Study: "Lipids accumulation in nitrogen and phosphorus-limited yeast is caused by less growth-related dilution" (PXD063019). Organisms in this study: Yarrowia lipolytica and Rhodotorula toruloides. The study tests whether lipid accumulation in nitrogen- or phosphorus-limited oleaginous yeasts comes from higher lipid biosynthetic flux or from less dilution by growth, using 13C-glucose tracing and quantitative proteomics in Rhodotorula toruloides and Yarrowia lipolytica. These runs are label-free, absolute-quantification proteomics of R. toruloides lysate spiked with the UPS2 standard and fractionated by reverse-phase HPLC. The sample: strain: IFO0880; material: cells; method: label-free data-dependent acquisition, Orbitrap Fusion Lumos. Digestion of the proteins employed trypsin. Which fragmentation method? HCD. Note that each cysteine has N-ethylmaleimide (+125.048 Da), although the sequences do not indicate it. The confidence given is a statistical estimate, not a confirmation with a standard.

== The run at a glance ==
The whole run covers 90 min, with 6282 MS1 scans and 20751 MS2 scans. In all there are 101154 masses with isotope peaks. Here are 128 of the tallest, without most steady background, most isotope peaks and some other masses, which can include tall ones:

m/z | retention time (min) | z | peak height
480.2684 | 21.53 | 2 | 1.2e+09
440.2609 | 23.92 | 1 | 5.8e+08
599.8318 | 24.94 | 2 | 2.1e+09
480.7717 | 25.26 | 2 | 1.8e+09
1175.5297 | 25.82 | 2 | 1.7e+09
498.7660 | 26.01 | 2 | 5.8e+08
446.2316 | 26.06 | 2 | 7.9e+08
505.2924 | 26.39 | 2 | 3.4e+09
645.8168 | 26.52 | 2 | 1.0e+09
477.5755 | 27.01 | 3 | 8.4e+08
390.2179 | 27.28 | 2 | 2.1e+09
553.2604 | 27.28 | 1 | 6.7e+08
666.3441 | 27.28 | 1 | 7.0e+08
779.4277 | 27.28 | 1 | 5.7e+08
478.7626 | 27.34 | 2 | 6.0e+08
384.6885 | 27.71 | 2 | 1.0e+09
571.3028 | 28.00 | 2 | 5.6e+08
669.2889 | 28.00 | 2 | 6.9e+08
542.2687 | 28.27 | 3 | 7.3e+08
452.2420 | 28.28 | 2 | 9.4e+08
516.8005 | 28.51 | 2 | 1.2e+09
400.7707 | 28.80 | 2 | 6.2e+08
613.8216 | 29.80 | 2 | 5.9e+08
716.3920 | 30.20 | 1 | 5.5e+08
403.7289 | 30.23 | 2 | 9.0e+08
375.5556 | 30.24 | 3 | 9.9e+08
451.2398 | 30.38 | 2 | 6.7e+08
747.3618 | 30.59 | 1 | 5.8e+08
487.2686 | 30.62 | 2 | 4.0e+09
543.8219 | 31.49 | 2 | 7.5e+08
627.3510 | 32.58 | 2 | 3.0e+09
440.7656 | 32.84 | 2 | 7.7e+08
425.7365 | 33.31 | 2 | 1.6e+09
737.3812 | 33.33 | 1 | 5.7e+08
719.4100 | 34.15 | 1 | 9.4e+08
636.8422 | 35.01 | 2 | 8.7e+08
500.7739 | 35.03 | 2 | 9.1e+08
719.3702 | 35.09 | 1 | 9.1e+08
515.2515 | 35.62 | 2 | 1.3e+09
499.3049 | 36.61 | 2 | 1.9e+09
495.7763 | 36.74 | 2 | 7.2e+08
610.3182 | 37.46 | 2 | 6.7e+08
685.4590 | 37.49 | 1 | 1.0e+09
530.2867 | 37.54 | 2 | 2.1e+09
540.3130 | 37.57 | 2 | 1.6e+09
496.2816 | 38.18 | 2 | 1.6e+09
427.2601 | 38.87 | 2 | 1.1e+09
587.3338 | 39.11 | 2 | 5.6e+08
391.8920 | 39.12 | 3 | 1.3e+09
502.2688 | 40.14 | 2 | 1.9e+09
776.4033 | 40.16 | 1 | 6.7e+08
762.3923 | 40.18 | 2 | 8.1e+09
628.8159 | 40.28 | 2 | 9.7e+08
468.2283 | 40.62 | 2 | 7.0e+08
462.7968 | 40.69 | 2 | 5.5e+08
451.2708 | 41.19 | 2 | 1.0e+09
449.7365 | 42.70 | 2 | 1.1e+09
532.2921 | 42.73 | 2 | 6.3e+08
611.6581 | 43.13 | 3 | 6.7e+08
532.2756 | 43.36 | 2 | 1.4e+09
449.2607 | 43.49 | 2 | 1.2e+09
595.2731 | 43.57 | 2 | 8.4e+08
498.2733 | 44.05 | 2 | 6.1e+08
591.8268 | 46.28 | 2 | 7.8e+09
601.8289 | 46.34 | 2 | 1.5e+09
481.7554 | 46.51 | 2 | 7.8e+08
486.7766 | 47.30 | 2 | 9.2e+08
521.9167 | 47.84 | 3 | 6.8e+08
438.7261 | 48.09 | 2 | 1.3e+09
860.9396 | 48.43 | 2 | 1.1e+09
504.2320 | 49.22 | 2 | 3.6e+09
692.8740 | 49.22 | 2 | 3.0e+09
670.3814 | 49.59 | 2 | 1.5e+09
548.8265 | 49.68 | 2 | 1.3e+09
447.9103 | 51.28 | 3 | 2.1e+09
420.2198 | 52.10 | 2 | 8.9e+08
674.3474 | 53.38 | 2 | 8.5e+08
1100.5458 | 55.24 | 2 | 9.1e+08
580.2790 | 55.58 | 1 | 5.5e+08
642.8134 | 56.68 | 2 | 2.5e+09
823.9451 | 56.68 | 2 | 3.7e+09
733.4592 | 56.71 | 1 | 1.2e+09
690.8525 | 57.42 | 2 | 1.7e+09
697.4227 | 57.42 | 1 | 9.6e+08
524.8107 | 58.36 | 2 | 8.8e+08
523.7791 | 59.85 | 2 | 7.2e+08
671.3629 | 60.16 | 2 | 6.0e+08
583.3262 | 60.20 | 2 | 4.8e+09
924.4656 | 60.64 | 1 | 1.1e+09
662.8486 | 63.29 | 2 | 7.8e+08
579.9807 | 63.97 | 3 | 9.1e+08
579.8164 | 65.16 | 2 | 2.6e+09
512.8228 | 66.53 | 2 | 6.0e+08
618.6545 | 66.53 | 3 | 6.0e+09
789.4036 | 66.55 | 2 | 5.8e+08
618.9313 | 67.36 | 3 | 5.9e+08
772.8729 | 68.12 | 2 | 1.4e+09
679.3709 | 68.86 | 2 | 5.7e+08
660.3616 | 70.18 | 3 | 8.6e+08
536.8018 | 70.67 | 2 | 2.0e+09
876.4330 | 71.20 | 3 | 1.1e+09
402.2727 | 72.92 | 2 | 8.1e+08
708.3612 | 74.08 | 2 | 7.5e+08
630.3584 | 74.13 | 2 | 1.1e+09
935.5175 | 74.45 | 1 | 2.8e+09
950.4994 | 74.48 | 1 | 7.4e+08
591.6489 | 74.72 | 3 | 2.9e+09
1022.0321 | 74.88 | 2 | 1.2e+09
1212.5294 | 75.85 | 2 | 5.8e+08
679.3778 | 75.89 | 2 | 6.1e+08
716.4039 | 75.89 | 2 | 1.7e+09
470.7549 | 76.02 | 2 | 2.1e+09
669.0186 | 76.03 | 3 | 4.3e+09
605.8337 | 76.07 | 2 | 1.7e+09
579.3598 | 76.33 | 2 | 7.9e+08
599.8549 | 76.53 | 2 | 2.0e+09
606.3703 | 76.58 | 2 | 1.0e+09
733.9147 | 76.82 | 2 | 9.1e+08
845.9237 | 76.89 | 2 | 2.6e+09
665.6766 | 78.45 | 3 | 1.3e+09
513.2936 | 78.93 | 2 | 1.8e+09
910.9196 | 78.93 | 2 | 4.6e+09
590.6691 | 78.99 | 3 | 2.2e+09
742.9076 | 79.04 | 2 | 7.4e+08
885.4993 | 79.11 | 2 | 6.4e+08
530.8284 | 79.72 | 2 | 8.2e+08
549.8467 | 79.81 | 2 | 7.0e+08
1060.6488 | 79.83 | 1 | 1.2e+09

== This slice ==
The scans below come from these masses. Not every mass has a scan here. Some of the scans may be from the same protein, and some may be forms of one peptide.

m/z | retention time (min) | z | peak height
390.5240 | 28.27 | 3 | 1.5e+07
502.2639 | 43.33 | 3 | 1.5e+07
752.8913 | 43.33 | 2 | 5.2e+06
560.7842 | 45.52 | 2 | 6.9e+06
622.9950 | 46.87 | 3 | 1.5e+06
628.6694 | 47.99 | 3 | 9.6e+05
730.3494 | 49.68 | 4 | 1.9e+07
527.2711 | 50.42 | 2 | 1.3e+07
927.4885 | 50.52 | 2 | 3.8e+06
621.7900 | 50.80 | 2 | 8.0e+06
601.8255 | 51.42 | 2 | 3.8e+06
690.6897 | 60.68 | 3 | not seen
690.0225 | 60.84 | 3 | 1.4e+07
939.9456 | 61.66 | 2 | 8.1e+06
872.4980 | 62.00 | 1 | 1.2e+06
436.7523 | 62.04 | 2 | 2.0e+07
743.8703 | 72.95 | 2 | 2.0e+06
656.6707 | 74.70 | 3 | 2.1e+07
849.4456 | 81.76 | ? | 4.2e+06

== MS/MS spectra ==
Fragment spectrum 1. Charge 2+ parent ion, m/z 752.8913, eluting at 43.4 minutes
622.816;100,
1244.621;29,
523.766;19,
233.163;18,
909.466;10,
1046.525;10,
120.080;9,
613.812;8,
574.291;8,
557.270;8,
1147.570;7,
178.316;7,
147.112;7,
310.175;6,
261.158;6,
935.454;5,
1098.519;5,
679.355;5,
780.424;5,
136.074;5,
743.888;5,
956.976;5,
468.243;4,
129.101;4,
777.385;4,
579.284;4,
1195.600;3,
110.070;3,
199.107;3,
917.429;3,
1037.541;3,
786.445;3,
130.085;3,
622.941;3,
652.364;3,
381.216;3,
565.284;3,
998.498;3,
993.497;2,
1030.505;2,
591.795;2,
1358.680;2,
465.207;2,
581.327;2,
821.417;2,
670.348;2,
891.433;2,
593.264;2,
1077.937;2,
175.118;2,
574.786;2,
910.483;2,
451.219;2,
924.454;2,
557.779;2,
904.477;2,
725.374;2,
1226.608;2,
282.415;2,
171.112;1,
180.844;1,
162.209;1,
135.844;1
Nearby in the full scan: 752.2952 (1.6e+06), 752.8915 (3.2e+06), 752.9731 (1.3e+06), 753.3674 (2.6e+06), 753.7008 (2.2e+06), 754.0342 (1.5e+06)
Match: FLPTHEQALSAYK (prob. 99%)
Source protein: E2 ubiquitin-conjugating enzyme (Rt10032_c03g1517, A0A511KAW0)
Annotation: 147.11 y1, 310.18 y2, 381.22 y3, 468.24 y4, 581.33 y5, 652.36 y6, 780.42 y7, 909.47 y8, 1046.53 y9, 523.77 y9++, 1147.57 y10, 574.29 y10++, 1244.62 y11, 622.82 y11++, 679.36 y12++, 261.16 b2, 924.45 b8, 1037.54 b9, 1195.60 b11, 1358.68 b12, 129.10 y1-H2O, 130.09 y1-NH3, 451.22 y4-NH3, 565.28 y10-H2O++, 1226.61 y11-H2O, 613.81 y11-H2O++, 670.35 y12-H2O++, 233.16 a2, 743.89 precursor-H2O++, 171.11 internal-PT-CO, 199.11 internal-PT, 465.21 internal-PTHE, 593.26 internal-PTHEQ, 110.07 imm(H), 120.08 imm(F), 136.07 imm(Y)

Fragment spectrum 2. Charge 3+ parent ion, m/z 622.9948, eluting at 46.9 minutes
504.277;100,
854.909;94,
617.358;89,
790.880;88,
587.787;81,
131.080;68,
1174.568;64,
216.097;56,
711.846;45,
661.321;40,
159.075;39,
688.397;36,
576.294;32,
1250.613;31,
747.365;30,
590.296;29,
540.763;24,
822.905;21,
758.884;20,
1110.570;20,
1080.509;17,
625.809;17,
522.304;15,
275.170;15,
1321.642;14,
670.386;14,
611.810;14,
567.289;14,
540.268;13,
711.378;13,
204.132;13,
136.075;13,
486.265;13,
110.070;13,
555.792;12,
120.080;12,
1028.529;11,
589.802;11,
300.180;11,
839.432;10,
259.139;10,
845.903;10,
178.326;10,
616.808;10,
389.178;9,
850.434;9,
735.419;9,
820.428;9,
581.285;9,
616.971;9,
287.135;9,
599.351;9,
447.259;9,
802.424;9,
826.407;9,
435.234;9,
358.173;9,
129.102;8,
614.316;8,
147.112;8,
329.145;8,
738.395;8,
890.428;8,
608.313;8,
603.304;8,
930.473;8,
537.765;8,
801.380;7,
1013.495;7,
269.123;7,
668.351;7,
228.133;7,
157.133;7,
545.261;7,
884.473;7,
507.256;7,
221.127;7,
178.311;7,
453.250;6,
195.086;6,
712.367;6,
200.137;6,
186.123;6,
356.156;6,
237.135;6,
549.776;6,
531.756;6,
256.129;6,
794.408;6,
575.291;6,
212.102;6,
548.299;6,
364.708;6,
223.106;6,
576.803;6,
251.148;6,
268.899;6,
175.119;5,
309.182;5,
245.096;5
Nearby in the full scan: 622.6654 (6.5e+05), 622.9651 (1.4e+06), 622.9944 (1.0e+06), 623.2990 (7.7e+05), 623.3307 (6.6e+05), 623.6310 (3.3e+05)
Match: TPVHLYQGSN(-17.03)VALGTAAGK (prob. 60%); TPVHLYQ(-17.03)GSNVALGTAAGK (prob. 5%)
Source protein: 60S ribosomal protein L30 (AAT19DRAFT_8647, A0A2T0AHU8), if the peptide is right
Annotation for the leading candidate: 147.11 y1, 204.13 y2, 275.17 y3, 447.26 y5, 504.28 y6, 617.36 y7, 309.18 y7++, 688.40 y8, 884.47 y10, 486.27 y11++, 1028.53 y12, 435.23 b4, 711.38 b6, 839.43 b7, 1080.51 b10, 540.76 b10++, 590.30 b11++, 1250.61 b12, 625.81 b12++, 129.10 y1-H2O, 186.12 y2-H2O, 599.35 y7-H2O, 300.18 y7-H2O++, 670.39 y8-H2O, 531.76 b10-H2O++, 581.29 b11-H2O++, 616.81 b12-H2O++, 738.40 internal-PVHLYQ, 110.07 imm(H), 136.08 imm(Y)

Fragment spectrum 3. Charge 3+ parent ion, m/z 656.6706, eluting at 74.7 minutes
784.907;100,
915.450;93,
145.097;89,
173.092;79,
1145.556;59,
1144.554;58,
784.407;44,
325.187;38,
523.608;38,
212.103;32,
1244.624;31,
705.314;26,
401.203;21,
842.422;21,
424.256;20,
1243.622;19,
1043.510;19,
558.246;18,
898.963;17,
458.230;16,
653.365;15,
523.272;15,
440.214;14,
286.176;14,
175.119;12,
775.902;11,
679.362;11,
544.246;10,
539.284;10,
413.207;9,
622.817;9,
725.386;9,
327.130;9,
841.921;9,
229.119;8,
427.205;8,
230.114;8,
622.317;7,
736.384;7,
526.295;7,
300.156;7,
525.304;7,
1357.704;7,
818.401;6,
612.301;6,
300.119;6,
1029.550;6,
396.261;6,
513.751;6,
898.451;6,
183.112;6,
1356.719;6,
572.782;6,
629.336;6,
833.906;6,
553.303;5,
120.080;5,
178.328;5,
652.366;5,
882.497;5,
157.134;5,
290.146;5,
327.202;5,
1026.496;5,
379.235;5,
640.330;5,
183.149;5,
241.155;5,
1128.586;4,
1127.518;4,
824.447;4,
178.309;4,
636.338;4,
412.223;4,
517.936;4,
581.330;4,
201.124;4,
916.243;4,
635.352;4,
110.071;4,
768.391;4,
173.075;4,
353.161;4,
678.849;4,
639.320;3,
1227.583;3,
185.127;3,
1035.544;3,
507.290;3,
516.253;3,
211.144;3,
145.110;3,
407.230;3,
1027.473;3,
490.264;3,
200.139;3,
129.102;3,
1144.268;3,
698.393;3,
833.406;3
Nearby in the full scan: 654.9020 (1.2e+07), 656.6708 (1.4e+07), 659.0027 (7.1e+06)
Match: TALDPNLVTQPLFMHDR (prob. 99%)
Source protein: E2 ubiquitin-conjugating enzyme (Rt10032_c03g1517, A0A511KAW0)
Annotation: 175.12 y1, 290.15 y2, 427.21 y3, 558.25 y4, 705.31 y5, 353.16 y5++, 818.40 y6, 915.45 y7, 458.23 y7++, 1043.51 y8, 1144.55 y9, 572.78 y9++, 1243.62 y10, 622.32 y10++, 1356.72 y11, 784.41 y13++, 841.92 y14++, 173.09 b2, 286.18 b3, 401.20 b4, 612.30 b6, 725.39 b7, 824.45 b8, 513.75 y8-NH3++, 833.41 y14-NH3++, 1035.54 b10-H2O, 145.10 a2, 157.13 internal-AL-CO, 183.11 internal-VT-H2O, 183.15 internal-PL-CO, 185.13 internal-AL, 201.12 internal-VT, 211.14 internal-PL, 212.10 internal-PN, 229.12 internal-LD, 230.11 internal-TQ, 300.16 internal-ALD, 325.19 internal-PNL, 327.13 internal-DPN, 327.20 internal-NLV, 424.26 internal-PNLV, 440.21 internal-LDPN, 525.30 internal-PNLVT, 653.37 internal-PNLVTQ, 110.07 imm(H), 120.08 imm(F), 622.82 y10++ M+1, 833.91 y14-NH3++ M+1, 1145.56 y9 M+1

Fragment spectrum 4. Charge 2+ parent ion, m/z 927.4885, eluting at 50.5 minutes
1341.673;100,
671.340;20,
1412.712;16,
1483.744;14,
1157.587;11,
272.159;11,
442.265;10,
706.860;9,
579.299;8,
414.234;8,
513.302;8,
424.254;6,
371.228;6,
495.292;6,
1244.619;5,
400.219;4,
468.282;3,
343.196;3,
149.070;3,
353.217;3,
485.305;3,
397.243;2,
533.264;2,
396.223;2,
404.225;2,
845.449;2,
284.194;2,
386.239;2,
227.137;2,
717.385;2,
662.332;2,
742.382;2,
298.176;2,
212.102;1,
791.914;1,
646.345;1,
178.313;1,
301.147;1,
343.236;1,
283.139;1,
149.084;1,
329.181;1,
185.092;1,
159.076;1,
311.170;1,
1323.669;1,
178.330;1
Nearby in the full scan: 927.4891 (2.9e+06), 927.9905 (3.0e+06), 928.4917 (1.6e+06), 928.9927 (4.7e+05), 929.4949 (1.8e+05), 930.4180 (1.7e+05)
Match: SALVAAPSPSQQAIEASAR (prob. 99%)
Source protein: E2 ubiquitin-conjugating enzyme (Rt10032_c03g1517, A0A511KAW0)
Annotation: 404.23 y4, 533.26 y5, 646.35 y6, 717.39 y7, 845.45 y8, 1157.59 y11, 579.30 y11++, 1244.62 y12, 1341.67 y13, 671.34 y13++, 1412.71 y14, 706.86 y14++, 1483.74 y15, 742.38 y15++, 791.91 y16++, 159.08 b2, 272.16 b3, 371.23 b4, 442.27 b5, 513.30 b6, 1323.67 y13-H2O, 662.33 y13-H2O++, 353.22 b4-H2O, 424.25 b5-H2O, 495.29 b6-H2O, 343.24 a4, 485.31 a6, 185.09 internal-PS, 284.19 internal-ALV

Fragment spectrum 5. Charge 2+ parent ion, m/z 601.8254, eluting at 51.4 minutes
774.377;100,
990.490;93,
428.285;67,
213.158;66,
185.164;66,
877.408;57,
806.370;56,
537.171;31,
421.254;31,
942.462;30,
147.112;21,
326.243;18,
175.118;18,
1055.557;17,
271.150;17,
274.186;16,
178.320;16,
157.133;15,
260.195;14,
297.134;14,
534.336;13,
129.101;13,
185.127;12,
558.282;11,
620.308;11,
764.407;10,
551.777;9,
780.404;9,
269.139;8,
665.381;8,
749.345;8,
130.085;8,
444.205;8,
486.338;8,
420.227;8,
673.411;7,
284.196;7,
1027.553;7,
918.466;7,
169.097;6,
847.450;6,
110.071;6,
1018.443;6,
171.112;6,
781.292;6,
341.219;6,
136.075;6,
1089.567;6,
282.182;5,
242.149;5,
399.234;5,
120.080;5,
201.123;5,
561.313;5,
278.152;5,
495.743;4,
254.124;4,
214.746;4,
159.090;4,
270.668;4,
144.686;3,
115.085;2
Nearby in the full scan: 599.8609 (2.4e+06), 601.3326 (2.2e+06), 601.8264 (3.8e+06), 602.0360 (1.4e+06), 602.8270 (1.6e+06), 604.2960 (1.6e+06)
Match: IVLAGEAEAAMK (prob. 99%)
Source protein: GID complex catalytic subunit 2 (FGENESH: predicted gene_12.318, A0A0K3CNP7)
Annotation: 147.11 y1, 278.15 y2, 420.23 y4, 620.31 y6, 749.35 y7, 806.37 y8, 877.41 y9, 990.49 y10, 495.74 y10++, 1089.57 y11, 213.16 b2, 326.24 b3, 129.10 y1-H2O, 130.09 y1-NH3, 185.16 a2, 157.13 internal-LA-CO, 185.13 internal-LA, 242.15 internal-LAG, 284.20 internal-VLA, 341.22 internal-VLAG

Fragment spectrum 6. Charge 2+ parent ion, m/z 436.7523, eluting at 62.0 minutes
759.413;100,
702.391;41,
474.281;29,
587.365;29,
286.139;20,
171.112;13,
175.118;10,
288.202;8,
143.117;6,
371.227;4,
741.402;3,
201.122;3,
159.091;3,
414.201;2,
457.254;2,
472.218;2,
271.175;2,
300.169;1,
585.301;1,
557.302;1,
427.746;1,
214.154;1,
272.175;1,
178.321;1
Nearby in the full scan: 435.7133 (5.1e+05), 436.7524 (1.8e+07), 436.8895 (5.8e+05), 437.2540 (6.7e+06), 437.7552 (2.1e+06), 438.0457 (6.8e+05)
Match: LGDLWIR (prob. 99%)
Source protein: E2 ubiquitin-conjugating enzyme (Rt10032_c03g1517, A0A511KAW0)
Annotation: 175.12 y1, 288.20 y2, 474.28 y3, 587.37 y4, 702.39 y5, 759.41 y6, 171.11 b2, 286.14 b3, 585.30 b5, 271.18 y2-NH3, 457.25 y3-NH3, 741.40 y6-H2O, 143.12 a2, 557.30 a5, 427.75 precursor-H2O++, 272.18 internal-LW-CO, 300.17 internal-LW, 472.22 internal-GDLW, 159.09 imm(W)

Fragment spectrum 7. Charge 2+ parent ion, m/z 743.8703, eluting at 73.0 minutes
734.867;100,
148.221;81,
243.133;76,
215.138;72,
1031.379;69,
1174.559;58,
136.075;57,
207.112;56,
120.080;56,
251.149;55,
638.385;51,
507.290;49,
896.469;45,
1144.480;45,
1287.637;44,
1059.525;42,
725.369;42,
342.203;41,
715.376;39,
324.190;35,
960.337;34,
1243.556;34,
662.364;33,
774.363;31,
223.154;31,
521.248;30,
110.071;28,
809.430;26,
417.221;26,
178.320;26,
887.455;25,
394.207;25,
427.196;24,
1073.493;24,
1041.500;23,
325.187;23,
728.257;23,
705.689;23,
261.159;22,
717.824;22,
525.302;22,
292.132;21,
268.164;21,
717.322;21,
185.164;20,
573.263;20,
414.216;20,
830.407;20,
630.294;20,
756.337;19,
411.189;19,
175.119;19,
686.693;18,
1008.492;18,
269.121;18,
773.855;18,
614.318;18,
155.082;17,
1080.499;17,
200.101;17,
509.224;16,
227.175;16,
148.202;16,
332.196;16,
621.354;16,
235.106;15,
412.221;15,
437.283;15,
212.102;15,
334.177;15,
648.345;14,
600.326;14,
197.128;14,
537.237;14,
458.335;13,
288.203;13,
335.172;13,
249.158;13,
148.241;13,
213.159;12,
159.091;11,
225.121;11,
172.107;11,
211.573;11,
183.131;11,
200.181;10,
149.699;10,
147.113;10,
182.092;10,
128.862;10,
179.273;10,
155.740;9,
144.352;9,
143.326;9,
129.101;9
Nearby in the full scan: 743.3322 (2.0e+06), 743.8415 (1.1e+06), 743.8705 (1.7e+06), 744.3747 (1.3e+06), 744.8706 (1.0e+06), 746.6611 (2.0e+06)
Match: no peptide assigned

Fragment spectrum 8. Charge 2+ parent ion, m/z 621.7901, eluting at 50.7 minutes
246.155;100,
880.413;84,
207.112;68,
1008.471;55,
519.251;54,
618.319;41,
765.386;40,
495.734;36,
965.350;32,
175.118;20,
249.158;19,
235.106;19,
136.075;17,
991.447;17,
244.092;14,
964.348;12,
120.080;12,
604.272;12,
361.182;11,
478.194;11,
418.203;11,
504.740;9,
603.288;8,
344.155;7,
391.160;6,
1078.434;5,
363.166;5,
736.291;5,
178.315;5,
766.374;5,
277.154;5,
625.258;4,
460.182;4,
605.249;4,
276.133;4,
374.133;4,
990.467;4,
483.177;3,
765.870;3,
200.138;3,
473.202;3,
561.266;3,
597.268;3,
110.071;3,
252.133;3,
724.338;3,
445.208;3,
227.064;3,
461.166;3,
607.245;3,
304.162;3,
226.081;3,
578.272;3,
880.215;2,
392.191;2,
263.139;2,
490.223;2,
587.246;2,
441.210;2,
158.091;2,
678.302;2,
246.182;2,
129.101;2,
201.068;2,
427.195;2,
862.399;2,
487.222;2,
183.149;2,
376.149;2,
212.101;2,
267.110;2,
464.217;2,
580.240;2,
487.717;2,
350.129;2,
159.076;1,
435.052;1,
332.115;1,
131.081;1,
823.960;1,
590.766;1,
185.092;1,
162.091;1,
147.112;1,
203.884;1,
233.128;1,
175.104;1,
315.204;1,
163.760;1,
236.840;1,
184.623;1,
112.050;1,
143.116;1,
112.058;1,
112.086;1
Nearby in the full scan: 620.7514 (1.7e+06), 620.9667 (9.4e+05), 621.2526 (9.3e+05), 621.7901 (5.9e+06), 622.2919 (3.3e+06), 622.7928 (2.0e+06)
Match: SFQDFVTNER (prob. 99%)
Source protein: BY PROTMAP: gi|472587559|gb|EMS25055.1| Pab1 binding protein [Rhodosporidium toruloides NP11] gi|647398607|emb|CDR42659.1| RHTO0S07e02674g1_1 [Rhodosporidium toruloides] (FGENESH: predicted gene_7.56, A0A0K3CH13)
Annotation: 175.12 y1, 304.16 y2, 418.20 y3, 519.25 y4, 618.32 y5, 765.39 y6, 880.41 y7, 1008.47 y8, 504.74 y8++, 578.27 y9++, 235.11 b2, 363.17 b3, 478.19 b4, 625.26 b5, 158.09 y1-NH3, 862.40 y7-H2O, 990.47 y8-H2O, 991.45 y8-NH3, 495.73 y8-H2O++, 460.18 b4-H2O, 461.17 b4-NH3, 607.25 b5-H2O, 207.11 a2, 597.27 a5, 244.09 internal-QD, 276.13 internal-FQ, 391.16 internal-FQD, 112.09 imm(R-NH3), 120.08 imm(F)
Further peaks fit a co-eluting peptide: YLCMDEADR, 2+, precursor 620.75. Ions: 277.15 b2, 361.18 y3, 490.22 y4, 605.25 y5, 736.29 y6, 964.35 y7

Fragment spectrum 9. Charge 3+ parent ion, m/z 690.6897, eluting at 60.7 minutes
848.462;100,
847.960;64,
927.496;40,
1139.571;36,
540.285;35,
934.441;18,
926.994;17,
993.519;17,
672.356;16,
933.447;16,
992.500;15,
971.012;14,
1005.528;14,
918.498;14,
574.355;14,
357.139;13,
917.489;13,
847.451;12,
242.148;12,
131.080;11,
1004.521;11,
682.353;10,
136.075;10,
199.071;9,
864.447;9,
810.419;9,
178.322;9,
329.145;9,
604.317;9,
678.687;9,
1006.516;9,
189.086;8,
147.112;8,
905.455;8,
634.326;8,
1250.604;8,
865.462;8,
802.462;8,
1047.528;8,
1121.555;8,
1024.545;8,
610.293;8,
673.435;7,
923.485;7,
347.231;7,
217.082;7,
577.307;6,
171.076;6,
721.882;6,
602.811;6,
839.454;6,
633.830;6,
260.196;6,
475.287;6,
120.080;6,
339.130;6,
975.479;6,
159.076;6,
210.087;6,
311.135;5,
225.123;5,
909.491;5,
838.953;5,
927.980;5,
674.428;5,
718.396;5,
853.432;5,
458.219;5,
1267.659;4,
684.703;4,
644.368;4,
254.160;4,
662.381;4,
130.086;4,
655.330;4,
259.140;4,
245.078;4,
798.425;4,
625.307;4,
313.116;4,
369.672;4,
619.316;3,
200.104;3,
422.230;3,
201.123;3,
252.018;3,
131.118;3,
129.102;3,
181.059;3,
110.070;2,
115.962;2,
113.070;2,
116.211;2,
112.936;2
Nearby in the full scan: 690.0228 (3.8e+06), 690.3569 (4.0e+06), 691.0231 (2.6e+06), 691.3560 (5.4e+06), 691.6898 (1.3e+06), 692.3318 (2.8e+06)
Match: ESGTPRPPELSDEVVQSLK via the M+2 peak (prob. 99%)
Source protein: GID complex catalytic subunit 2 (FGENESH: predicted gene_12.318, A0A0K3CNP7)
Annotation: 147.11 y1, 260.20 y2, 347.23 y3, 475.29 y4, 574.36 y5, 802.46 y7, 917.49 y8, 1004.52 y9, 672.36 y12++, 847.45 y15++, 217.08 b2, 129.10 y1-H2O, 130.09 y1-NH3, 838.95 y15-NH3++, 199.07 b2-H2O, 357.14 b4-H2O, 610.29 b6-H2O, 933.45 b9-H2O, 189.09 a2, 577.31 internal-PRPPE, 839.45 y15-NH3++ M+1, 918.50 y8 M+1, 1005.53 y9 M+1

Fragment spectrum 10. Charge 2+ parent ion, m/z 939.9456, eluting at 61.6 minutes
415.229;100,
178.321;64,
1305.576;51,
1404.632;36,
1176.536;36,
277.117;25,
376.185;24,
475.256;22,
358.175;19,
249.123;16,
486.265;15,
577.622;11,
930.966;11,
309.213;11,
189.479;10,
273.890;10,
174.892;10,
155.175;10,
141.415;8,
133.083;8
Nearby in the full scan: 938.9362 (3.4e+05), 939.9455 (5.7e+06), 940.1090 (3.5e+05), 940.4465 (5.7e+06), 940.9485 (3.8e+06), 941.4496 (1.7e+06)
Match: EFVVVEGSGTDSWAPGNK (prob. 90%)
Source protein: E2 ubiquitin-conjugating enzyme (Rt10032_c03g1517, A0A511KAW0)
Annotation: 415.23 y4, 486.27 y5, 1305.58 y13, 1404.63 y14, 277.12 b2, 376.19 b3, 475.26 b4, 358.18 b3-H2O, 249.12 a2

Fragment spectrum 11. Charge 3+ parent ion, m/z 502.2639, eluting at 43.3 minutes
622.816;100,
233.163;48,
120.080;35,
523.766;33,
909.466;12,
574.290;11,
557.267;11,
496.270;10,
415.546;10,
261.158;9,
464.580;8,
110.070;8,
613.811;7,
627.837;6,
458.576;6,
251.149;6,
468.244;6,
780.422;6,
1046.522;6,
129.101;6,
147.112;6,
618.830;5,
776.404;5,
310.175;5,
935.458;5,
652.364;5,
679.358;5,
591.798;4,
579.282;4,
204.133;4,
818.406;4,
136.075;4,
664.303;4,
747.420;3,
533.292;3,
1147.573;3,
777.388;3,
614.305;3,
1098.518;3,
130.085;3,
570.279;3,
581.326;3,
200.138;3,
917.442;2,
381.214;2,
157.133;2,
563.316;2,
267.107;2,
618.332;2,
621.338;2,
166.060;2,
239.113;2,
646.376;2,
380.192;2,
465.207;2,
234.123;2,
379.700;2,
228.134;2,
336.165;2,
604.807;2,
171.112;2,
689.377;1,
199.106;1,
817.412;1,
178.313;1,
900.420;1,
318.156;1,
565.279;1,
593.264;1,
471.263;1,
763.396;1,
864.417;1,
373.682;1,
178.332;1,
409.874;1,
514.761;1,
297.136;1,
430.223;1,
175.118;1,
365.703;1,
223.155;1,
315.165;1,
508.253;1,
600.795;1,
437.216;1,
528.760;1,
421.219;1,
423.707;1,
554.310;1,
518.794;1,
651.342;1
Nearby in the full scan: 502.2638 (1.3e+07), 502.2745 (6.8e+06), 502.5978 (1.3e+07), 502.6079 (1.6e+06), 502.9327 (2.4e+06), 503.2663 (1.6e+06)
Same neutral mass as scan 1, in a different charge state and at about the same time. Shared peaks include that scan's y7, y8, y9, y9++, y10, y10++, y11++ and y12++.
Match: FLPTHEQALSAYK (prob. 99%)
Source protein: E2 ubiquitin-conjugating enzyme (Rt10032_c03g1517, A0A511KAW0)
Annotation: 147.11 y1, 310.18 y2, 381.21 y3, 468.24 y4, 581.33 y5, 652.36 y6, 780.42 y7, 909.47 y8, 1046.52 y9, 523.77 y9++, 1147.57 y10, 574.29 y10++, 622.82 y11++, 415.55 y11+++, 679.36 y12++, 261.16 b2, 129.10 y1-H2O, 130.09 y1-NH3, 563.32 y5-H2O, 763.40 y7-NH3, 514.76 y9-H2O++, 565.28 y10-H2O++, 613.81 y11-H2O++, 614.31 y11-NH3++, 233.16 a2, 171.11 internal-PT-CO, 199.11 internal-PT, 239.11 internal-TH, 267.11 internal-HE, 318.16 internal-PTH-H2O, 336.17 internal-PTH, 465.21 internal-PTHE, 593.26 internal-PTHEQ, 664.30 internal-PTHEQA, 110.07 imm(H), 120.08 imm(F), 136.08 imm(Y)

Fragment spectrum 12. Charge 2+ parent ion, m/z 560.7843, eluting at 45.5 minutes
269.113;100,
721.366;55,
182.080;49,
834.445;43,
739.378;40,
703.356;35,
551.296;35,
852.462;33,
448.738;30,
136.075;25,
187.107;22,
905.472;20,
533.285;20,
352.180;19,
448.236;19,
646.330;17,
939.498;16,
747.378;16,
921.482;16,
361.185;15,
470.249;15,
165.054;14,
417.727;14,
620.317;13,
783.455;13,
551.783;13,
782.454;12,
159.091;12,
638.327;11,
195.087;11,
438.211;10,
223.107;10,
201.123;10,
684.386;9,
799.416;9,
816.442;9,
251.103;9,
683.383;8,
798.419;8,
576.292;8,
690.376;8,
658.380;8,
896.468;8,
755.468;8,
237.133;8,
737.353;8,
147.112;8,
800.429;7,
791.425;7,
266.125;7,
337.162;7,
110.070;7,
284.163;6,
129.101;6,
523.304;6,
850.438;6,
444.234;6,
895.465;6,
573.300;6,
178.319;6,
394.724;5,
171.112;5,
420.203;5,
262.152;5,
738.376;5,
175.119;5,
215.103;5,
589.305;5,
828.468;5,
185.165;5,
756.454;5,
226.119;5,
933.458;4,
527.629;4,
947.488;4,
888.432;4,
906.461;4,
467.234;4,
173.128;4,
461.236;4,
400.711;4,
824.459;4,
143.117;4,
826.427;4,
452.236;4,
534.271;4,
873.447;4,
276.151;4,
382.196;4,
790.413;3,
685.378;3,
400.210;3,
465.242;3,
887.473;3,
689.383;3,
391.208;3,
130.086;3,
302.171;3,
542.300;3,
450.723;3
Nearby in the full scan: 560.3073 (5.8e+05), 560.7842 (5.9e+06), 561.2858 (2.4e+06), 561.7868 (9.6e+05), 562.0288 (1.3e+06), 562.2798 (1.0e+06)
Match: GHAATISTLSY (prob. 99%)
Source protein: BY PROTMAP: gi|472582569|gb|EMS20247.1| type II pantothenate kinase [Rhodosporidium toruloides NP11] gi|647399111|emb|CDR43566.1| RHTO0S08e03136g1_1 [Rhodosporidium toruloides] (FGENESH: predicted gene_5.384, A0A0K3CDI8)
Annotation: 182.08 y1, 269.11 y2, 382.20 y3, 195.09 b2, 266.13 b3, 337.16 b4, 438.21 b5, 551.30 b6, 276.15 b6++, 638.33 b7, 739.38 b8, 852.46 b9, 939.50 b10, 470.25 b10++, 251.10 y2-H2O, 465.24 y4-H2O, 420.20 b5-H2O, 533.29 b6-H2O, 620.32 b7-H2O, 721.37 b8-H2O, 361.19 b8-H2O++, 834.45 b9-H2O, 417.73 b9-H2O++, 921.48 b10-H2O, 461.24 b10-H2O++, 824.46 a9, 551.78 precursor-H2O++, 173.13 internal-IS-CO, 201.12 internal-IS, 284.16 internal-TIS-H2O, 302.17 internal-TIS, 110.07 imm(H), 136.08 imm(Y)

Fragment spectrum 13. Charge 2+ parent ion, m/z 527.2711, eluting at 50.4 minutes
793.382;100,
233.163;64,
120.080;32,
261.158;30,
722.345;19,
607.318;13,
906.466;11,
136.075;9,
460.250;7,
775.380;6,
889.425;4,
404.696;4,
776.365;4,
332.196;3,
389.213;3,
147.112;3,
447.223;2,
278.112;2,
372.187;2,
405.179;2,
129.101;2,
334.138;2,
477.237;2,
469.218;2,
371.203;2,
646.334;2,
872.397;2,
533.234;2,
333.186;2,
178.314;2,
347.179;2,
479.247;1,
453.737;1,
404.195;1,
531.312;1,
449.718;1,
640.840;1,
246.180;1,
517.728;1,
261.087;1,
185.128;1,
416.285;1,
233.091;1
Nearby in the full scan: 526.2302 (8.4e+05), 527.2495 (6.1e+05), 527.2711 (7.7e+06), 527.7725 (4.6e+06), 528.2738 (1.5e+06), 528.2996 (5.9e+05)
Match: FLADFAQNK (prob. 99%)
Source protein: BY PROTMAP: gi|647401808|emb|CDR48163.1| RHTO0S16e02608g1_1 [Rhodosporidium toruloides] (FGENESH: predicted gene_2.224, A0A0K3C686)
Annotation: 147.11 y1, 389.21 y3, 460.25 y4, 607.32 y5, 722.35 y6, 906.47 y8, 453.74 y8++, 261.16 b2, 332.20 b3, 447.22 b4, 793.38 b7, 129.10 y1-H2O, 371.20 y3-H2O, 372.19 y3-NH3, 775.38 b7-H2O, 776.37 b7-NH3, 889.43 b8-H2O, 233.16 a2, 185.13 internal-LA, 334.14 internal-ADF, 405.18 internal-ADFA, 120.08 imm(F)

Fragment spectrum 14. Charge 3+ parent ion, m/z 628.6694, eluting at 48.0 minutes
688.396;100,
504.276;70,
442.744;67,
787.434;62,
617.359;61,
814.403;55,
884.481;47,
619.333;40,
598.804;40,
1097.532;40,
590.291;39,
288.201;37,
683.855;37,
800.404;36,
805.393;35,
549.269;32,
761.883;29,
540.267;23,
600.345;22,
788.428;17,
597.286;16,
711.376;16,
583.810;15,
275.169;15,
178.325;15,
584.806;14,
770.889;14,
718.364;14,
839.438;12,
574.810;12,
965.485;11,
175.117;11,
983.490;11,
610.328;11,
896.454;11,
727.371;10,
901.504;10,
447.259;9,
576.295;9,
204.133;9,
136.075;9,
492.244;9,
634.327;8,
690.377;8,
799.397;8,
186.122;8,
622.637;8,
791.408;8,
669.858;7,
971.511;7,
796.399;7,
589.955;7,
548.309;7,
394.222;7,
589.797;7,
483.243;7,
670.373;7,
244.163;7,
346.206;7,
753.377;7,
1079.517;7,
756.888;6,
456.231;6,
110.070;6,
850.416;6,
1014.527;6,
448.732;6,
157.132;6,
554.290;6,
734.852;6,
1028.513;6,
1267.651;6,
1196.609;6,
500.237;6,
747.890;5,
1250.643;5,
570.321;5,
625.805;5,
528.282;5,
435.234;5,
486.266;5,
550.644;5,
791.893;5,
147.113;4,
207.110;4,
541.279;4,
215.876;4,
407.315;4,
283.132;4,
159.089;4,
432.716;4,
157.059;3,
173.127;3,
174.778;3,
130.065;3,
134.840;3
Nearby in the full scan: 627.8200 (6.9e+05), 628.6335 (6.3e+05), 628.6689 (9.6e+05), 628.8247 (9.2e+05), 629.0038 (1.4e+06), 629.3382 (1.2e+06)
Match: TPVHLYQGSNVALGTAAGK (prob. 99%)
Source protein: 60S ribosomal protein L30 (AAT19DRAFT_8647, A0A2T0AHU8)
Annotation: 147.11 y1, 204.13 y2, 275.17 y3, 346.21 y4, 447.26 y5, 504.28 y6, 617.36 y7, 688.40 y8, 901.50 y10, 435.23 b4, 548.31 b5, 711.38 b6, 839.44 b7, 896.45 b8, 448.73 b8++, 983.49 b9, 492.24 b9++, 1097.53 b10, 549.27 b10++, 1196.61 b11, 598.80 b11++, 1267.65 b12, 634.33 b12++, 186.12 y2-H2O, 486.27 y6-H2O, 884.48 y10-NH3, 442.74 y10-NH3++, 971.51 y11-NH3, 965.49 b9-H2O, 483.24 b9-H2O++, 1079.52 b10-H2O, 540.27 b10-H2O++, 589.80 b11-H2O++, 590.29 b11-NH3++, 625.81 b12-NH3++, 610.33 internal-PVHLY, 110.07 imm(H), 136.08 imm(Y)

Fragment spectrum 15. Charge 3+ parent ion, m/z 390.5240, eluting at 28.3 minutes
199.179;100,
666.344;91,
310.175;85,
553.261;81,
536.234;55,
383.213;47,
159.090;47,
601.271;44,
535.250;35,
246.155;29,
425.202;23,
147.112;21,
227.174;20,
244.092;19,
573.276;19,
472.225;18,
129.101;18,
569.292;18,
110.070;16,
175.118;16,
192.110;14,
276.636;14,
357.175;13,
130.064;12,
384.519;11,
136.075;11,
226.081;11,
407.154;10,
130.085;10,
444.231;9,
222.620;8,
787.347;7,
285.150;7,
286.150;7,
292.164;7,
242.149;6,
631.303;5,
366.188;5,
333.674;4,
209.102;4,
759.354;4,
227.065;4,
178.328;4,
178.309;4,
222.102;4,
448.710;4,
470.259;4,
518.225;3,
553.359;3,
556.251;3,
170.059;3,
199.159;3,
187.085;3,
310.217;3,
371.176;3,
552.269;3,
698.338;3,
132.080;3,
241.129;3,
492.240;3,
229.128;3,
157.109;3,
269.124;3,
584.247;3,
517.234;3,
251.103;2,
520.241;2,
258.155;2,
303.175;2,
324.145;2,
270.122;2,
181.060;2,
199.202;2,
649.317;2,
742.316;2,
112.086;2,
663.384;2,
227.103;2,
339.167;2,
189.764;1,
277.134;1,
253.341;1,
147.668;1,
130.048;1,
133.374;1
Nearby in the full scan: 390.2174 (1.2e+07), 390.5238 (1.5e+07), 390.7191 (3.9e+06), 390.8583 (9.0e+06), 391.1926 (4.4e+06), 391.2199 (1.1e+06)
Match: REWEWHAR (prob. 99%)
Source protein: Anticodon-binding protein (AAT19DRAFT_12507, A0A2T0AGE8)
Annotation: 175.12 y1, 246.16 y2, 383.21 y3, 192.11 y3++, 569.29 y4, 285.15 y4++, 698.34 y5, 286.15 b2, 472.23 b3, 601.27 b4, 787.35 b5, 157.11 y1-H2O, 229.13 y2-NH3, 366.19 y3-NH3, 552.27 y4-NH3, 276.64 y4-NH3++, 269.12 b2-NH3, 584.25 b4-NH3, 258.16 a2, 444.23 a3, 573.28 a4, 759.35 a5, 384.52 precursor-H2O+++, 110.07 imm(H), 112.09 imm(R-NH3), 159.09 imm(W)

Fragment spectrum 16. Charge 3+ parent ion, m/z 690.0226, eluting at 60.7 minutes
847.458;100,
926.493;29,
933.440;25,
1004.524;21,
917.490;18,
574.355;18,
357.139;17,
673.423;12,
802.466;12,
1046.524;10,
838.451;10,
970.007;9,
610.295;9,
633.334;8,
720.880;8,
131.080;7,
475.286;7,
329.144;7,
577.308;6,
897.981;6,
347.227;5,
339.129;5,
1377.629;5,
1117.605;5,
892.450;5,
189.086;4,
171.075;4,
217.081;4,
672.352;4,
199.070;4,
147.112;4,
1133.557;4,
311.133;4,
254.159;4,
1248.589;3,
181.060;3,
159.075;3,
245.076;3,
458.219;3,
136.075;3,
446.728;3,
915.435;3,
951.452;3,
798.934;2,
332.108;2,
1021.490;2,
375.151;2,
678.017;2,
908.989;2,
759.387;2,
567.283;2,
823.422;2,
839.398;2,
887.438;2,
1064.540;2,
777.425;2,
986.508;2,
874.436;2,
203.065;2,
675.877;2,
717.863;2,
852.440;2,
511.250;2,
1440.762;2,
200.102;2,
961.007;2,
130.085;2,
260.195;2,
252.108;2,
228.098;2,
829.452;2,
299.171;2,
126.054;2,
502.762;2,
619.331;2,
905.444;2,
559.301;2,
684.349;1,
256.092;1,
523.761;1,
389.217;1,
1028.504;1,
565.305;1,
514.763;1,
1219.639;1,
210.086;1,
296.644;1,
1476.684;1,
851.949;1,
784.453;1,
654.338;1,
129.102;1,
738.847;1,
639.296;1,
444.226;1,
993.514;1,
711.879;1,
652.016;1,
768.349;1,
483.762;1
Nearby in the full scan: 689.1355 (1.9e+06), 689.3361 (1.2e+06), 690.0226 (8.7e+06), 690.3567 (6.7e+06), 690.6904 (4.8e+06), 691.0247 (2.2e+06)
Match: ESGTPRPPELSDEVVQSLK (prob. 99%)
Source protein: GID complex catalytic subunit 2 (FGENESH: predicted gene_12.318, A0A0K3CNP7)
Annotation: 147.11 y1, 260.20 y2, 347.23 y3, 475.29 y4, 574.36 y5, 673.42 y6, 802.47 y7, 917.49 y8, 1004.52 y9, 502.76 y9++, 1117.61 y10, 559.30 y10++, 672.35 y12++, 1440.76 y13, 720.88 y13++, 798.93 y14++, 847.46 y15++, 897.98 y16++, 926.49 y17++, 970.01 y18++, 217.08 b2, 375.15 b4, 951.45 b9, 1064.54 b10, 129.10 y1-H2O, 130.09 y1-NH3, 784.45 y7-H2O, 986.51 y9-H2O, 711.88 y13-H2O++, 838.45 y15-H2O++, 961.01 y18-H2O++, 199.07 b2-H2O, 256.09 b3-H2O, 357.14 b4-H2O, 610.30 b6-H2O, 933.44 b9-H2O, 1046.52 b10-H2O, 523.76 b10-H2O++, 1133.56 b11-H2O, 567.28 b11-H2O++, 1248.59 b12-H2O, 1377.63 b13-H2O, 1476.68 b14-H2O, 738.85 b14-H2O++, 189.09 a2, 684.35 precursor-NH3+++, 131.08 internal-GT-CO, 159.08 internal-GT, 203.07 internal-SD, 245.08 internal-DE, 254.16 internal-PR, 332.11 internal-SDE, 577.31 internal-PRPPE, 639.30 internal-PPELSD

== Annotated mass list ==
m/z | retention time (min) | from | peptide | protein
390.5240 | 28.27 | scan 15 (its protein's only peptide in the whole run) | REWEWHAR | Anticodon-binding protein (A0A2T0AGE8) (rests on one peptide)
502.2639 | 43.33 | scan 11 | FLPTHEQALSAYK | E2 ubiquitin-conjugating enzyme (A0A511KAW0)
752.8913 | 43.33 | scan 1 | FLPTHEQALSAYK | E2 ubiquitin-conjugating enzyme (A0A511KAW0)
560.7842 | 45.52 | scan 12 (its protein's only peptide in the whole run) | GHAATISTLSY | BY PROTMAP: gi|472582569|gb|EMS20247.1| type II pantothenate kinase [Rhodosporidium toruloides NP11] gi|647399111|emb|CDR43566.1| RHTO0S08e03136g1_1 [Rhodosporidium toruloides] (A0A0K3CDI8) (rests on one peptide)
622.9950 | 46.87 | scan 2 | TPVHLYQGSN(-17.03)VALGTAAGK (uncertain) | 60S ribosomal protein L30 (A0A2T0AHU8), if the peptide is right
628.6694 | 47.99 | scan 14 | TPVHLYQGSNVALGTAAGK | 60S ribosomal protein L30 (A0A2T0AHU8)
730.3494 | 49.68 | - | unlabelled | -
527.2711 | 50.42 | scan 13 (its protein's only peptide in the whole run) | FLADFAQNK | BY PROTMAP: gi|647401808|emb|CDR48163.1| RHTO0S16e02608g1_1 [Rhodosporidium toruloides] (A0A0K3C686) (rests on one peptide)
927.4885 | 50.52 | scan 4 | SALVAAPSPSQQAIEASAR | E2 ubiquitin-conjugating enzyme (A0A511KAW0)
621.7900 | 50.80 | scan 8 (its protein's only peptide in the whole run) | SFQDFVTNER | BY PROTMAP: gi|472587559|gb|EMS25055.1| Pab1 binding protein [Rhodosporidium toruloides NP11] gi|647398607|emb|CDR42659.1| RHTO0S07e02674g1_1 [Rhodosporidium toruloides] (A0A0K3CH13) (rests on one peptide)
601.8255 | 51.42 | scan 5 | IVLAGEAEAAMK | GID complex catalytic subunit 2 (A0A0K3CNP7)
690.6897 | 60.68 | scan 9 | ESGTPRPPELSDEVVQSLK via the M+2 peak | GID complex catalytic subunit 2 (A0A0K3CNP7)
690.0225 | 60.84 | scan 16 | ESGTPRPPELSDEVVQSLK | GID complex catalytic subunit 2 (A0A0K3CNP7)
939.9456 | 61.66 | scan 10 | EFVVVEGSGTDSWAPGNK | E2 ubiquitin-conjugating enzyme (A0A511KAW0)
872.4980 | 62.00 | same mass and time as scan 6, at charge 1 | LGDLWIR | E2 ubiquitin-conjugating enzyme (A0A511KAW0)
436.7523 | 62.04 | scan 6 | LGDLWIR | E2 ubiquitin-conjugating enzyme (A0A511KAW0)
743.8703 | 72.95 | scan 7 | unlabelled | -
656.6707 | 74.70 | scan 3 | TALDPNLVTQPLFMHDR | E2 ubiquitin-conjugating enzyme (A0A511KAW0)
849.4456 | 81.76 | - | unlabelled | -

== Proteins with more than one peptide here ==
- Scans 1, 3, 4, 6, 10 and 11: 5 peptides of E2 ubiquitin-conjugating enzyme (Rt10032_c03g1517, A0A511KAW0). These scans cover residues 200-206, 343-361, 913-930, 1013-1025 and 1471-1487 of its 1644 residues.
- Scans 5, 9 and 16: 2 peptides of GID complex catalytic subunit 2 (FGENESH: predicted gene_12.318, A0A0K3CNP7). These scans cover residues 184-202 and 260-271 of its 531 residues.